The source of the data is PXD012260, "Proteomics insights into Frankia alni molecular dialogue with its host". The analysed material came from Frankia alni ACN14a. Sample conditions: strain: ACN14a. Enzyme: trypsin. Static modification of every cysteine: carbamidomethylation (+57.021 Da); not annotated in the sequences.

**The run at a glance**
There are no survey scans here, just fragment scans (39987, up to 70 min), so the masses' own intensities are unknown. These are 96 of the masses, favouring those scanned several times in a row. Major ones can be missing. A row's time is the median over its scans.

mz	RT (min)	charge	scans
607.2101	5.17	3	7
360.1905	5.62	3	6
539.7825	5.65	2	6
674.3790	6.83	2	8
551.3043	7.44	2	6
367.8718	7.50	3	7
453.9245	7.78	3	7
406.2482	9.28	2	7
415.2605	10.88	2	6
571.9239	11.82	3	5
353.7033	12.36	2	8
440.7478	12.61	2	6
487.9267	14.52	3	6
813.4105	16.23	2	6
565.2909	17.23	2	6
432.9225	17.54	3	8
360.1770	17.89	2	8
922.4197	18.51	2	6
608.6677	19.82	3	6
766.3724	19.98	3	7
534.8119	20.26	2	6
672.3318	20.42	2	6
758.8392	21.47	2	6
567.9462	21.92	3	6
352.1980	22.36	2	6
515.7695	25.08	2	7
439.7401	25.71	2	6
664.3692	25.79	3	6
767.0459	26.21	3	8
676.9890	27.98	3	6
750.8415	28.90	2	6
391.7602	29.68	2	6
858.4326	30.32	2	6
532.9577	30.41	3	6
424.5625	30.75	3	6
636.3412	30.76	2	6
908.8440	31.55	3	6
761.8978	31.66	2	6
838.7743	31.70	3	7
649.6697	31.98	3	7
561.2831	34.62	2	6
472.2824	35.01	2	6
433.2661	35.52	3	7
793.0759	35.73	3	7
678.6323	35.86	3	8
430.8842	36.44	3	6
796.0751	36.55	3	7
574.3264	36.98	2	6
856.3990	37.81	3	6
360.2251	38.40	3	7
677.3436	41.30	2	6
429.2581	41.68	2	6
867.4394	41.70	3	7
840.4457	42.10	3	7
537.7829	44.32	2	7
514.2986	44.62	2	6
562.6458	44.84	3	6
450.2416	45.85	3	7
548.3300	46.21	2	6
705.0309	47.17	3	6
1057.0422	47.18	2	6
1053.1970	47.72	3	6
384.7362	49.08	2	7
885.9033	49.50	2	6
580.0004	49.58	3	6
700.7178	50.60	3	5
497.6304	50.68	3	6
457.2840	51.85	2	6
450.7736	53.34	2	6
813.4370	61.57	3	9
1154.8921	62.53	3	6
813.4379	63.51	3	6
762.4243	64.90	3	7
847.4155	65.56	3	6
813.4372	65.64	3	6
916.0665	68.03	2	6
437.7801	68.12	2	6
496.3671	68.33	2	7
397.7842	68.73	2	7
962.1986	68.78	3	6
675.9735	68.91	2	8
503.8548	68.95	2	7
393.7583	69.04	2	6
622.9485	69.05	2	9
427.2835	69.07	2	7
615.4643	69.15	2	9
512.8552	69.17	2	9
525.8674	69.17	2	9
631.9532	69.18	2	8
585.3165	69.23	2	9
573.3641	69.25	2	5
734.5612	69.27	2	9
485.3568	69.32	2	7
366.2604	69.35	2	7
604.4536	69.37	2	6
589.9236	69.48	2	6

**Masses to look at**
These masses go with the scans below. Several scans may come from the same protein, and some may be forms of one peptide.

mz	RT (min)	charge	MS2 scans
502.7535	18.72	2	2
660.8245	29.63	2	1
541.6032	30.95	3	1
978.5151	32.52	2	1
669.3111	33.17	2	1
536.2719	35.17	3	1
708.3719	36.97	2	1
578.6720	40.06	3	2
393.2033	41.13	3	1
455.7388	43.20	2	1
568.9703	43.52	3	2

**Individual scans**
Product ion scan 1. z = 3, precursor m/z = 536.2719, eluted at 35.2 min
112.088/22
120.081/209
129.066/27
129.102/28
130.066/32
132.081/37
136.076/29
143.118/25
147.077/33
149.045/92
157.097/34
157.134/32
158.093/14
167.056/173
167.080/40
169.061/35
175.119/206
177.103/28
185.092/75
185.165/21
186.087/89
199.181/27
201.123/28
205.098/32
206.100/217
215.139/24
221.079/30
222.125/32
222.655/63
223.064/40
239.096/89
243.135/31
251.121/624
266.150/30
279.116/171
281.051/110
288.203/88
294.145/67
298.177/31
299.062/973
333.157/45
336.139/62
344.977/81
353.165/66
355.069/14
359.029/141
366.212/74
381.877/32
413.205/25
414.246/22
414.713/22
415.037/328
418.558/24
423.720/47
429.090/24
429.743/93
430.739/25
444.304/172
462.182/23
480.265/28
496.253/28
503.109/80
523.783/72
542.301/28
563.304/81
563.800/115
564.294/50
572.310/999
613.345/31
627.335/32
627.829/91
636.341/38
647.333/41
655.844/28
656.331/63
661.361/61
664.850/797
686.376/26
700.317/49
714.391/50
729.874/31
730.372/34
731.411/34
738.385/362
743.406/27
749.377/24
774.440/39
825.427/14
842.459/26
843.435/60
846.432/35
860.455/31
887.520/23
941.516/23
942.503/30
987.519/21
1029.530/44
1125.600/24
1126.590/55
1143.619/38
Fragment assignments:
175.119: y1+ +R
288.203: y2+ +L
444.304: y3+ +R
222.655: y3++
731.411: y6+ +TAD
366.212: y6++
860.455: y7+ +E
480.265: y8++ +V
523.783: y9++ +S
1143.619: y10+ +P
572.310: y10++
636.341: y11++ +Q
664.850: y12++ +G
738.385: y13++ +F
279.116: b2+ +MF
336.139: b3+ +G
158.093: y1-NH3+
542.301: y4-NH3+
613.345: y5-NH3+
714.391: y6-NH3+
843.435: y7-NH3+
941.516: y8-H2O+
942.503: y8-NH3+
1029.530: y9-NH3+
1125.600: y10-H2O+
1126.590: y10-NH3+
563.304: y10-H2O++
563.800: y10-NH3++
627.335: y11-H2O++
627.829: y11-NH3++
655.844: y12-H2O++
656.331: y12-NH3++
729.874: y13-NH3++
251.121: a2+
157.097: int(PS-CO)
167.080: int(PS-H2O)
177.103: int(FG-CO)
185.092: int(PS)
186.087: int(GQ)
205.098: int(FG)
333.157: int(FGQ)
413.205: int(PSVE)
112.088: R-NH3 immonium
120.081: F immonium
730.372: y13-NH3++ isotope
Assignment: MFGQPSVETADRLR 99%
Source protein: 3-(3-hydroxy-phenyl)propionate hydroxylase, FAD/NAD(P)-binding (FRAAL3395, Q0RKB9)

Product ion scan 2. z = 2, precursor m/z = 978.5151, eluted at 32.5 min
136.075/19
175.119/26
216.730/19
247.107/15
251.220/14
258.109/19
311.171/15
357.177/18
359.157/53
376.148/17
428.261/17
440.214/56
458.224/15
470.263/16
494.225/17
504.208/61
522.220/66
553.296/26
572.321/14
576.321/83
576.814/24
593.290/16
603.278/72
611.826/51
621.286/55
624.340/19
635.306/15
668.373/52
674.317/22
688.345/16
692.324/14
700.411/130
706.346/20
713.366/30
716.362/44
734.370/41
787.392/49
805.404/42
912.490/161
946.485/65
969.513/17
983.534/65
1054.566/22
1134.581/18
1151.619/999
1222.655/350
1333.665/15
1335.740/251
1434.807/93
Fragment assignments:
175.119: y1+ +R
428.261: y4+ +PVG
572.321: y6+ +GS
700.411: y7+ +K
912.490: y9+ +PD
983.534: y10+ +A
1054.566: y11+ +A
1151.619: y12+ +P
1222.655: y13+ +A
611.826: y13++
1335.740: y14+ +L
668.373: y14++
1434.807: y15+ +V
522.220: b5+
621.286: b6+ +V
734.370: b7+ +L
805.404: b8+ +A
1134.581: y12-NH3+
247.107: b2-H2O+
376.148: b3-H2O+
504.208: b5-H2O+
603.278: b6-H2O+
716.362: b7-H2O+
787.392: b8-H2O+
494.225: a5+
593.290: a6+
969.513: p-H2O++
258.109: int(EGA)
311.171: int(APAA)
357.177: int(EGAV)
359.157: int(TEGA)
136.075: Y immonium
Assignment: YTEGAVLAPAAPDKGSPVGR 99%
Source protein: 3-(3-hydroxy-phenyl)propionate hydroxylase, FAD/NAD(P)-binding (FRAAL3395, Q0RKB9)

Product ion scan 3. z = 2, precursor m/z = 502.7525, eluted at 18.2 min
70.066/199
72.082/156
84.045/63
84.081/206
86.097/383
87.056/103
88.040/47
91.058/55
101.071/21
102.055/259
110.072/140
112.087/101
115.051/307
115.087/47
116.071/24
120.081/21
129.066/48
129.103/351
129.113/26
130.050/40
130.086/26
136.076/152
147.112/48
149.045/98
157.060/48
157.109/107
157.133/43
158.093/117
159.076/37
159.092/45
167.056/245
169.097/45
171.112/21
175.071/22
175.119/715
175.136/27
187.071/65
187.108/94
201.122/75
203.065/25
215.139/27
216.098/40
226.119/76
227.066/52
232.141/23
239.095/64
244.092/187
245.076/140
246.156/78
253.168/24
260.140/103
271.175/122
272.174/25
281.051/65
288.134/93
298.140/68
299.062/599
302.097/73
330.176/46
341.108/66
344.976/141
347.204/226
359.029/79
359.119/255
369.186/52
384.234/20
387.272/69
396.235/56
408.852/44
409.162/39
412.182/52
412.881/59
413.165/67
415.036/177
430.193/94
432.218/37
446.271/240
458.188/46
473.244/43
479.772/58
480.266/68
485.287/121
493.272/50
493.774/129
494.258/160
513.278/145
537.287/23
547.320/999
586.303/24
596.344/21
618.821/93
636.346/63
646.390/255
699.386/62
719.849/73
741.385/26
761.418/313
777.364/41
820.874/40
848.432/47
Fragment assignments:
175.119: y1+ +R
246.156: y2+ +A
347.204: y3+ +T
446.271: y4+ +V
547.320: y5+ +T
646.390: y6+ +V
761.418: y7+ +D
115.051: b2+ +GG
244.092: b3+ +E
359.119: b4+ +D
458.188: b5+ +V
157.109: y1-H2O+
158.093: y1-NH3+
330.176: y3-NH3+
341.108: b4-H2O+
87.056: a2+
216.098: a3+
430.193: a5+
302.097: int(GED)
72.082: V immonium
84.045: E-H2O immonium
88.040: D immonium
102.055: E immonium
112.087: R-NH3 immonium
129.113: R immonium
Assignment: GGEDVTVTAR 99%
Source protein: 3-(3-hydroxy-phenyl)propionate hydroxylase, FAD/NAD(P)-binding (FRAAL3395, Q0RKB9)

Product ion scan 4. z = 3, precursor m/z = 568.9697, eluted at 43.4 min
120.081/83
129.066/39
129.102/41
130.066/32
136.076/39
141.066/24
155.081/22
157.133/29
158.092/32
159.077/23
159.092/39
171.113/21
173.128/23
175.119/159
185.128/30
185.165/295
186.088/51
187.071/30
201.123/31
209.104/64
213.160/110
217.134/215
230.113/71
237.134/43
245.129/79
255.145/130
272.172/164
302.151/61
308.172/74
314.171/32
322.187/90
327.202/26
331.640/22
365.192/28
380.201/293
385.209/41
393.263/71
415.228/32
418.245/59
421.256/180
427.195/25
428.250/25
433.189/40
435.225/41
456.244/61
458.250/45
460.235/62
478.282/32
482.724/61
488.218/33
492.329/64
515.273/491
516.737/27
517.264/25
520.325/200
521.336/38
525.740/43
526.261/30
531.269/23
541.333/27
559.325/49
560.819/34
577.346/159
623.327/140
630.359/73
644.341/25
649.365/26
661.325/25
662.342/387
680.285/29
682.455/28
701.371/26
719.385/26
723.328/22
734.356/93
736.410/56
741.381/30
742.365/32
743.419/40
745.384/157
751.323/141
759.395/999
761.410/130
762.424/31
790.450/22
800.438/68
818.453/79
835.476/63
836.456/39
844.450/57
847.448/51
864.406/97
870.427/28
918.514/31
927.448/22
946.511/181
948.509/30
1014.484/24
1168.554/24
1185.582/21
Fragment assignments:
175.119: y1+ +R
272.172: y2+ +P
458.250: y3+ +W
515.273: y4+ +G
662.342: y5+ +F
759.395: y6+ +P
380.201: y6++
1185.582: y11+
213.160: b2+ +VL
421.256: b4+ +AH
520.325: b5+ +V
577.346: b6+ +G
818.453: b9+ +PSG
946.511: b10+ +Q
158.092: y1-NH3+
255.145: y2-NH3+
742.365: y6-NH3+
870.427: y7-NH3+
927.448: y8-NH3+
1014.484: y9-NH3+
1168.554: y11-NH3+
743.419: b8-H2O+
800.438: b9-H2O+
185.165: a2+
393.263: a4+
492.329: a5+
918.514: a10+
155.081: int(GP)
157.133: int(LA-CO)
185.128: int(LA)
186.088: int(GQ)
209.104: int(AH)
217.134: int(PF-CO)
237.134: int(HV)
245.129: int(PF)
302.151: int(PFG)
308.172: int(AHV)
322.187: int(LAH)
365.192: int(AHVG)
120.081: F immonium
159.092: W immonium
Assignment: VLAHVGPSGQPFGWPR 99%
Source protein: 3-(3-hydroxy-phenyl)propionate hydroxylase, FAD/NAD(P)-binding (FRAAL3395, Q0RKB9)

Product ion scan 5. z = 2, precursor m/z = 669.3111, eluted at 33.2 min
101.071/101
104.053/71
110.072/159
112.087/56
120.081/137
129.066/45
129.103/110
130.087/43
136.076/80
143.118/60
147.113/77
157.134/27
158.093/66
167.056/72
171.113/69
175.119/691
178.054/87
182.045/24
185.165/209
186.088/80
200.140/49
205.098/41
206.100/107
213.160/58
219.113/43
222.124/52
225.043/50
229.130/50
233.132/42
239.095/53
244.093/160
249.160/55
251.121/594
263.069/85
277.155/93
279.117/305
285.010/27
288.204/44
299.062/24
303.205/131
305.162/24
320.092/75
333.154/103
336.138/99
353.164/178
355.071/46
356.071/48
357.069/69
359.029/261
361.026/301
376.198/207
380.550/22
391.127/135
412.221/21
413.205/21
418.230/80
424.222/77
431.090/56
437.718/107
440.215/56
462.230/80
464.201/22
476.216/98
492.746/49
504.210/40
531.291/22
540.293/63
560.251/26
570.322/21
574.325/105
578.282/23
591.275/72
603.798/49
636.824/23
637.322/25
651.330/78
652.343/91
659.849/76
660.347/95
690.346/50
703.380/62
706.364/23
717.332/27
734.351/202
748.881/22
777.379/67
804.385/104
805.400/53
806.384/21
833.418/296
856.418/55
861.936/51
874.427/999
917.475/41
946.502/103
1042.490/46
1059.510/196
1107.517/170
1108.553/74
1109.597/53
Against scan 1, this peptide measures about 269.19 Da lighter. Recurring here: scan 1's b2+, b3+ and y1+. Moved by the same mass, divided by the ion's charge: that scan's y6+ to 462.230 (y4+ here), y7+ to 591.275 (y5+ here), y10+ to 874.427 (y8+ here), y10++ to 437.718 (y8++ here), y13++ to 603.798 (y11++ here).
Fragment assignments:
175.119: y1+ +R
462.230: y4+ +TAD
591.275: y5+ +E
690.346: y6+ +V
777.379: y7+ +S
874.427: y8+ +P
437.718: y8++
1059.510: y10+ +GQ
603.798: y11++ +F
279.117: b2+ +MF
336.138: b3+ +G
464.201: b4+ +Q
158.093: y1-NH3+
856.418: y8-H2O+
492.746: y9-H2O++
1042.490: y10-NH3+
251.121: a2+
333.154: int(FGQ)
412.221: int(QPSV)
413.205: int(PSVE)
101.071: Q immonium
104.053: M immonium
112.087: R-NH3 immonium
120.081: F immonium
Assignment: MFGQPSVETADR 99%
Source protein: 3-(3-hydroxy-phenyl)propionate hydroxylase, FAD/NAD(P)-binding (FRAAL3395, Q0RKB9)

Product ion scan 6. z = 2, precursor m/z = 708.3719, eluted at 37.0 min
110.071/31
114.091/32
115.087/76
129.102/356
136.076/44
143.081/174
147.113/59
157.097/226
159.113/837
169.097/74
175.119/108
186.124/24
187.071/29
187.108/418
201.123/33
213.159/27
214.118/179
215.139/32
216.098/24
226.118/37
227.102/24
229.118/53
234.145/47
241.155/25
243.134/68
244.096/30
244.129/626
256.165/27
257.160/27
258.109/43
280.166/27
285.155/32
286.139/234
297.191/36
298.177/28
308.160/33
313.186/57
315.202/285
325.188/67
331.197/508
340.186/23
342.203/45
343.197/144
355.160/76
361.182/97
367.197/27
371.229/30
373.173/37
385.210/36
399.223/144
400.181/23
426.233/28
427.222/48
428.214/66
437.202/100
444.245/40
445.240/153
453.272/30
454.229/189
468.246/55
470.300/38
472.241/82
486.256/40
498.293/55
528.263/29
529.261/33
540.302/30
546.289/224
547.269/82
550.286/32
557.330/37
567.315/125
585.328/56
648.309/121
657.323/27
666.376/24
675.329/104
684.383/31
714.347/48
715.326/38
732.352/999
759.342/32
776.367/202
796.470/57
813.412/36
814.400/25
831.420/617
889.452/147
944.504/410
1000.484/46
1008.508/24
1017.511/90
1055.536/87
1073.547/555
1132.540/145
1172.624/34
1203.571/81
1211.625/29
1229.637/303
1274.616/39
Fragment assignments:
147.113: y1+ +K
234.145: y2+ +S
331.197: y3+ +P
445.240: y4+ +N
546.289: y5+ +T
675.329: y6+ +E
732.352: y7+ +G
831.420: y8+ +V
944.504: y9+ +L
1073.547: y10+ +E
1172.624: y11+ +V
1229.637: y12+ +G
187.108: b2+ +SV
244.129: b3+ +G
343.197: b4+ +V
472.241: b5+ +E
585.328: b6+ +L
129.102: y1-H2O+
313.186: y3-H2O+
428.214: y4-NH3+
529.261: y5-NH3+
657.323: y6-H2O+
714.347: y7-H2O+
715.326: y7-NH3+
813.412: y8-H2O+
814.400: y8-NH3+
1055.536: y10-H2O+
1211.625: y12-H2O+
169.097: b2-H2O+
226.118: b3-H2O+
325.188: b4-H2O+
454.229: b5-H2O+
567.315: b6-H2O+
666.376: b7-H2O+
159.113: a2+
315.202: a4+
444.245: a5+
557.330: a6+
157.097: int(VG)
187.071: int(GE)
201.123: int(VE-CO)
213.159: int(LV)
215.139: int(EL-CO)
216.098: int(TN)
229.118: int(VE)
243.134: int(EL)
256.165: int(VGV)
286.139: int(GVE)
342.203: int(VEL)
385.210: int(VGVE)
399.223: int(GVEL)
Assignment: SVGVELVGETNPSK 99%
Source protein: 3-(3-hydroxy-phenyl)propionate hydroxylase, FAD/NAD(P)-binding (FRAAL3395, Q0RKB9)
Likely interfering peptide: AAAADQLQTWGER (2+, m/z 708.85): b2+ 143.081, y1+ 175.119, b3+ 214.118, b4+ 285.155, y3+ 361.182, b5+ 400.181, y5+ 648.309, y6+ 776.367, y7+ 889.452, y8+ 1017.511, y9+ 1132.540, y10+ 1203.571, y11+ 1274.616

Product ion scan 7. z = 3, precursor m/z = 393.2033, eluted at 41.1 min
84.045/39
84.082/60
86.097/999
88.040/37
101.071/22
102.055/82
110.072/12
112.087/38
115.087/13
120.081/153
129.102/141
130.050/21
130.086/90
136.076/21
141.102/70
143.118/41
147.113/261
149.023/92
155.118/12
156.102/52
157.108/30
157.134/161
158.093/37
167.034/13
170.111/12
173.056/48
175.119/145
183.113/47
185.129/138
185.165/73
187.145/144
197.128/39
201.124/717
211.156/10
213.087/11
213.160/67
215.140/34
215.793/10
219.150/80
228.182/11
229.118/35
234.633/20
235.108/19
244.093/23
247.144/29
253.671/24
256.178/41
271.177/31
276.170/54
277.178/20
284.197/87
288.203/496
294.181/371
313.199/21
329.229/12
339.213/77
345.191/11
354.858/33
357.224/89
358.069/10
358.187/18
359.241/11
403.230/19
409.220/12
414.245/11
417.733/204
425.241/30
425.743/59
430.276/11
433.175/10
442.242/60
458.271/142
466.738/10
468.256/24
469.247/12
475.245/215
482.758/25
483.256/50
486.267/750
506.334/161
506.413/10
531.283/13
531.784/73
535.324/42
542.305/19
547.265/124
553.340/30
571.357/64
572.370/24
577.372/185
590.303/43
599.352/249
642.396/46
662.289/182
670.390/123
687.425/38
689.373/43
Fragment assignments:
175.119: y1+ +R
288.203: y2+ +L
403.230: y3+ +D
417.733: y7++
475.245: y8++ +D
531.784: y9++ +I
229.118: b2+ +DI
157.108: y1-H2O+
158.093: y1-NH3+
271.177: y2-NH3+
542.305: y4-NH3+
689.373: y5-NH3+
345.191: y5-NH3++
409.220: y7-NH3++
466.738: y8-NH3++
88.040: a1+
201.124: a2+
244.093: int(DGA)
86.097: L/I immonium
112.087: R-NH3 immonium
120.081: F immonium
Assignment: DIDGAFRDLR 99%
Source protein: 3-(3-hydroxy-phenyl)propionate hydroxylase, FAD/NAD(P)-binding (FRAAL3395, Q0RKB9)
Likely interfering peptide: RVTEIAIVFK (3+, m/z 392.58): y1+ 147.113, b2+ 256.178, y2+ 294.181, b3+ 357.224, b4+ 486.267, y4+ 506.334, y5+ 577.372, b5+ 599.352, b6+ 670.390

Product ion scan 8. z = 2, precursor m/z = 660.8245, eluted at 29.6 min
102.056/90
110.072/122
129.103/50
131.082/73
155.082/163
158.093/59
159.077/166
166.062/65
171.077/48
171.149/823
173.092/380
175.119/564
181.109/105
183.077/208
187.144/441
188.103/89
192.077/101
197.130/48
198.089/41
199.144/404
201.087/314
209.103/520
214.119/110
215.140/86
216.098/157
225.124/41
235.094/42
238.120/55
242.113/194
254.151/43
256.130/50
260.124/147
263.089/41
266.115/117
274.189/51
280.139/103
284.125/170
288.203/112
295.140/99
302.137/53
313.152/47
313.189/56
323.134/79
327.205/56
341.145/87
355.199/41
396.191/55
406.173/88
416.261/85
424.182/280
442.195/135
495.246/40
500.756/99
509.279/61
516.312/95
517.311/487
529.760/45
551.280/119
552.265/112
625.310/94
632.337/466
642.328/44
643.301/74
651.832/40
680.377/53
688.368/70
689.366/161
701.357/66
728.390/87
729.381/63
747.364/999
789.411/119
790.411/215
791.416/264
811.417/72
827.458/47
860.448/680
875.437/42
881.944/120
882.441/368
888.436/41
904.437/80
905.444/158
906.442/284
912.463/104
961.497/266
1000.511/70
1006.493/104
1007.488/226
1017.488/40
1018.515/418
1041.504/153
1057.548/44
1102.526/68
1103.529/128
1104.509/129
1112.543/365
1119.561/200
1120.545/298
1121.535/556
Fragment assignments:
175.119: y1+ +R
680.377: y6+
811.417: y7+ +M
912.463: y8+ +T
1041.504: y9+ +E
1112.543: y10+ +A
625.310: y11++ +H
209.103: b2+ +AH
280.139: b3+ +A
158.093: y1-NH3+
181.109: a2+
102.056: E immonium
110.072: H immonium
Assignment: AHAETMVSFATR 90%
Source protein: 3-(3-hydroxy-phenyl)propionate hydroxylase, FAD/NAD(P)-binding (FRAAL3395, Q0RKB9)
Likely interfering peptide: EATGTLDDTQLR (2+, m/z 660.33): b2+ 201.087, y2+ 288.203, b3+ 302.137, y3+ 416.261, y4+ 517.311, y5+ 632.337, y6+ 747.364, y7+ 860.448, y8+ 961.497, y9+ 1018.515, y10+ 1119.561

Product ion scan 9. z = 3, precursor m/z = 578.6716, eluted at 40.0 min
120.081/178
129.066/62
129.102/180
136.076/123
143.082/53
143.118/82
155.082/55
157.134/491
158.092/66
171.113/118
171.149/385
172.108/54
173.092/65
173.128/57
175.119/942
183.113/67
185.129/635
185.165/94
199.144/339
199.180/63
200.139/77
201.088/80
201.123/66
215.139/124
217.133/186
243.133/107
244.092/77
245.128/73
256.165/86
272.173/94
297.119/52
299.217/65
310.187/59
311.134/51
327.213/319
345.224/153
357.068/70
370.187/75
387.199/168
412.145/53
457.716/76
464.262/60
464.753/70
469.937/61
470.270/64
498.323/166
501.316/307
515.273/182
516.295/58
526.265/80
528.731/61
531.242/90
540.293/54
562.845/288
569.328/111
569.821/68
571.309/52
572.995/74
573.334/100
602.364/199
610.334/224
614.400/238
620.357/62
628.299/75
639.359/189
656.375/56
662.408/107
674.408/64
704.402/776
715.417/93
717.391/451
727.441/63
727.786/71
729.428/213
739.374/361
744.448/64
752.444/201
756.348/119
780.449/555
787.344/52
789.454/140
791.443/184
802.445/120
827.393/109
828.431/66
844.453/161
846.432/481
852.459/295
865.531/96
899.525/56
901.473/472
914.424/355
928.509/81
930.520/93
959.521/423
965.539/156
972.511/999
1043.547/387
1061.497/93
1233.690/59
Fragment assignments:
175.119: y1+ +R
387.199: y3+ +PD
656.375: y5+ +LR
498.323: y8++ +III
562.845: y9++ +E
620.357: y10++ +D
704.402: y12++ +PA
469.937: y12+++
171.113: b2+ +LG
327.213: b3+ +R
610.334: b6+ +PAD
739.374: b7+ +E
370.187: b7++
852.459: b8+ +I
965.539: b9+ +I
674.408: b12++ +ILR
780.449: b14++ +PD
158.092: y1-NH3+
526.265: y4-NH3+
639.359: y5-NH3+
752.444: y6-NH3+
865.531: y7-NH3+
802.445: y14-NH3++
310.187: b3-NH3+
143.118: a2+
299.217: a3+
572.995: p-NH3+++
470.270: y12+++ isotope
573.334: p-NH3+++ isotope
Assignment: LGRPADEIIILRPDR 99%
Source protein: 3-(3-hydroxy-phenyl)propionate hydroxylase, FAD/NAD(P)-binding (FRAAL3395, Q0RKB9)

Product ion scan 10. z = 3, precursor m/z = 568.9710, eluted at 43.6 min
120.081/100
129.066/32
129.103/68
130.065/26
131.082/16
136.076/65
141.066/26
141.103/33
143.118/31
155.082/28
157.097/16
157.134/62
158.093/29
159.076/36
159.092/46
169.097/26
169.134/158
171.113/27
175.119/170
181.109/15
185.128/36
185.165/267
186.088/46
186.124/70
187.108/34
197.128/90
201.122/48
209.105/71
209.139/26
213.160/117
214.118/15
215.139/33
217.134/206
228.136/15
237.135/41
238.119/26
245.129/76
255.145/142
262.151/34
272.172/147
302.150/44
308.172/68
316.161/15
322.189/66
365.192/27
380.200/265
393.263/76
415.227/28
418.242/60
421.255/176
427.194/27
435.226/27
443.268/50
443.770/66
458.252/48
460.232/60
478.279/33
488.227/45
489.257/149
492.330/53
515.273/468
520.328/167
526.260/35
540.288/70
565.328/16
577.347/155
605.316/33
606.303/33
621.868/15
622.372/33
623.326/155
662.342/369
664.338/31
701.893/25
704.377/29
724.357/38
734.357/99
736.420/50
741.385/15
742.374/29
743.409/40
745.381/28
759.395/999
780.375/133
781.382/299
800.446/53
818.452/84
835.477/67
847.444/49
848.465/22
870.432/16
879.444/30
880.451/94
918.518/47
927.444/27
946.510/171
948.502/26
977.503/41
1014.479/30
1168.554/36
The same precursor as scan 4 and at about the same time. The peaks in common include that scan's b10+, y1+, y2+, y3+, y4+, y5+, y6+ and y6++.
Fragment assignments:
175.119: y1+ +R
272.172: y2+ +P
458.252: y3+ +W
515.273: y4+ +G
662.342: y5+ +F
759.395: y6+ +P
380.200: y6++
213.160: b2+ +VL
421.255: b4+ +AH
520.328: b5+ +V
577.347: b6+ +G
818.452: b9+ +PSG
946.510: b10+ +Q
158.093: y1-NH3+
255.145: y2-NH3+
742.374: y6-NH3+
870.432: y7-NH3+
927.444: y8-NH3+
1014.479: y9-NH3+
1168.554: y11-NH3+
800.446: b9-H2O+
185.165: a2+
393.263: a4+
492.330: a5+
918.518: a10+
129.103: int(VG-CO)
155.082: int(GP)
157.097: int(VG)
157.134: int(LA-CO)
181.109: int(AH-CO)
185.128: int(LA)
186.088: int(GQ)
209.105: int(AH)
209.139: int(HV-CO)
217.134: int(PF-CO)
237.135: int(HV)
245.129: int(PF)
302.150: int(PFG)
308.172: int(AHV)
322.189: int(LAH)
365.192: int(AHVG)
488.227: int(PFGW)
120.081: F immonium
159.092: W immonium
Assignment: VLAHVGPSGQPFGWPR 99%
Source protein: 3-(3-hydroxy-phenyl)propionate hydroxylase, FAD/NAD(P)-binding (FRAAL3395, Q0RKB9)

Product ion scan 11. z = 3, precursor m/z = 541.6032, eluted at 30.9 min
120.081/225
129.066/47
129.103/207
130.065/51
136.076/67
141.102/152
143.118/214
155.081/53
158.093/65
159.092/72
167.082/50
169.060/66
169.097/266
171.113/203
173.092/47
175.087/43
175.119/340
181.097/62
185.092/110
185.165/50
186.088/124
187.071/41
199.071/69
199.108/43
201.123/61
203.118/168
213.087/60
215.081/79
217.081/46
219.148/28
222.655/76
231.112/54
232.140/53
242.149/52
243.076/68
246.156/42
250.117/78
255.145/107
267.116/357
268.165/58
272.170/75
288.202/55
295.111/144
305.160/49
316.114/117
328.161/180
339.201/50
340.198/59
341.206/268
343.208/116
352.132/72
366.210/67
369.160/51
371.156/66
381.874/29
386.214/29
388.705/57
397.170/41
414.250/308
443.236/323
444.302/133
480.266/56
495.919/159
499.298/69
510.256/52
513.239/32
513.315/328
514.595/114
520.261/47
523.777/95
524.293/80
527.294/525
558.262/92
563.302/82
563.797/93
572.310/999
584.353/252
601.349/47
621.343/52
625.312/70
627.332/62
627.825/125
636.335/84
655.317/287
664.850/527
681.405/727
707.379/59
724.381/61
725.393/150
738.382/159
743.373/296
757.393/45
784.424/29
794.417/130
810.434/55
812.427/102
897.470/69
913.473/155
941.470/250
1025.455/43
Compared with scan 1, the neutral mass is about 15.99 Da heavier. Shared peaks include that scan's y3++, y6++, y8++, y9++, y10++, y11++, y12++ and y13++. Moved by the same mass: that scan's b2+ to 295.111, b3+ to 352.132.
Fragment assignments:
175.119: y1+ +R
288.202: y2+ +L
444.302: y3+ +R
222.655: y3++
366.210: y6++ +TAD
480.266: y8++ +VE
523.777: y9++ +S
572.310: y10++ +P
636.335: y11++ +Q
664.850: y12++ +G
738.382: y13++ +F
295.111: b2+ +M[Oxidation]F
352.132: b3+ +G
158.093: y1-NH3+
563.302: y10-H2O++
563.797: y10-NH3++
627.332: y11-H2O++
627.825: y11-NH3++
231.112: b2-CH4SO+
267.116: a2+
120.081: F immonium
Assignment: M[Oxidation]FGQPSVETADRLR 99%
Source protein: 3-(3-hydroxy-phenyl)propionate hydroxylase, FAD/NAD(P)-binding (FRAAL3395, Q0RKB9)
Likely interfering peptide: DRAALPTSEPAVAAPR (3+, m/z 541.29): y2+ 272.170, y3+ 343.208, y5+ 513.315, b5+ 527.294, y6+ 584.353, y7+ 681.405, b7+ 725.393, b8+ 812.427, b9+ 941.470

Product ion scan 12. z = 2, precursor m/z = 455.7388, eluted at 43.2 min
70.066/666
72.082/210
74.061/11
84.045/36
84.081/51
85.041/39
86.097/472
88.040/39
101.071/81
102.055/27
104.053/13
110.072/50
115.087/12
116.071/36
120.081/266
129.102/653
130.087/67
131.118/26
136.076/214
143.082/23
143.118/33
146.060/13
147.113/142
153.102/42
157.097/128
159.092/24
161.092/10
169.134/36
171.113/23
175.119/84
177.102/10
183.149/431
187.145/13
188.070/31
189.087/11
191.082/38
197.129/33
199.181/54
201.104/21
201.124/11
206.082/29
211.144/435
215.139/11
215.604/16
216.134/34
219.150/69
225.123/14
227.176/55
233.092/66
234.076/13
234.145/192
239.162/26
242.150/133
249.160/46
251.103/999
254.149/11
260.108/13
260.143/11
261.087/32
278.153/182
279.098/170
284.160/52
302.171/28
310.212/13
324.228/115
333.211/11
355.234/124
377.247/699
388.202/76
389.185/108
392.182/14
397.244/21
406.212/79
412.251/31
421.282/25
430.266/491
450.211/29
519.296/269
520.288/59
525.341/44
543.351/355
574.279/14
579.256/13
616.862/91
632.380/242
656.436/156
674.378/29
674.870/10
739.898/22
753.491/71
Fragment assignments:
147.113: y1+ +K
278.153: y2+ +M
406.212: y3+ +Q
519.296: y4+ +L
632.380: y5+ +I
279.098: b2+ +DY
392.182: b3+ +I
129.102: y1-H2O+
130.087: y1-NH3+
260.143: y2-H2O+
388.202: y3-H2O+
389.185: y3-NH3+
261.087: b2-H2O+
88.040: a1+
251.103: a2+
355.234: int(ILQ)
84.045: Q-NH3 immonium
84.081: K-NH3 immonium
86.097: L/I immonium
101.071: Q immonium
104.053: M immonium
136.076: Y immonium
Assignment: DYILQMK 99%
Source protein: 3-(3-hydroxy-phenyl)propionate hydroxylase, FAD/NAD(P)-binding (FRAAL3395, Q0RKB9)
Likely interfering peptide: GVPLLPVSK (2+, m/z 455.29): b2+ 157.097, y2+ 234.145, b3+ 254.149, y3+ 333.211, y4+ 430.266, y5+ 543.351, y6+ 656.436, y7+ 753.491

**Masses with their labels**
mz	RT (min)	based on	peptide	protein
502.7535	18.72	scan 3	GGEDVTVTAR	3-(3-hydroxy-phenyl)propionate hydroxylase, FAD/NAD(P)-binding (Q0RKB9)
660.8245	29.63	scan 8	AHAETMVSFATR	3-(3-hydroxy-phenyl)propionate hydroxylase, FAD/NAD(P)-binding (Q0RKB9)
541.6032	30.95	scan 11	M[Oxidation]FGQPSVETADRLR	3-(3-hydroxy-phenyl)propionate hydroxylase, FAD/NAD(P)-binding (Q0RKB9)
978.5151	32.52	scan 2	YTEGAVLAPAAPDKGSPVGR	3-(3-hydroxy-phenyl)propionate hydroxylase, FAD/NAD(P)-binding (Q0RKB9)
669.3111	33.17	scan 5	MFGQPSVETADR	3-(3-hydroxy-phenyl)propionate hydroxylase, FAD/NAD(P)-binding (Q0RKB9)
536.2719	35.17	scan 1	MFGQPSVETADRLR	3-(3-hydroxy-phenyl)propionate hydroxylase, FAD/NAD(P)-binding (Q0RKB9)
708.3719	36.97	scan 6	SVGVELVGETNPSK	3-(3-hydroxy-phenyl)propionate hydroxylase, FAD/NAD(P)-binding (Q0RKB9)
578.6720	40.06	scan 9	LGRPADEIIILRPDR	3-(3-hydroxy-phenyl)propionate hydroxylase, FAD/NAD(P)-binding (Q0RKB9)
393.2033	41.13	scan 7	DIDGAFRDLR	3-(3-hydroxy-phenyl)propionate hydroxylase, FAD/NAD(P)-binding (Q0RKB9)
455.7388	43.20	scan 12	DYILQMK	3-(3-hydroxy-phenyl)propionate hydroxylase, FAD/NAD(P)-binding (Q0RKB9)
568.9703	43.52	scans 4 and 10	VLAHVGPSGQPFGWPR	3-(3-hydroxy-phenyl)propionate hydroxylase, FAD/NAD(P)-binding (Q0RKB9)

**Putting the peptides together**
- Scans 1, 2, 3, 4, 5, 6, 7, 8, 9, 10, 11 and 12: 10 peptides of 3-(3-hydroxy-phenyl)propionate hydroxylase, FAD/NAD(P)-binding (FRAAL3395, Q0RKB9). These scans cover residues 85-100, 148-157, 172-185, 333-344, 375-381, 388-421 and 502-526 of its 572 residues.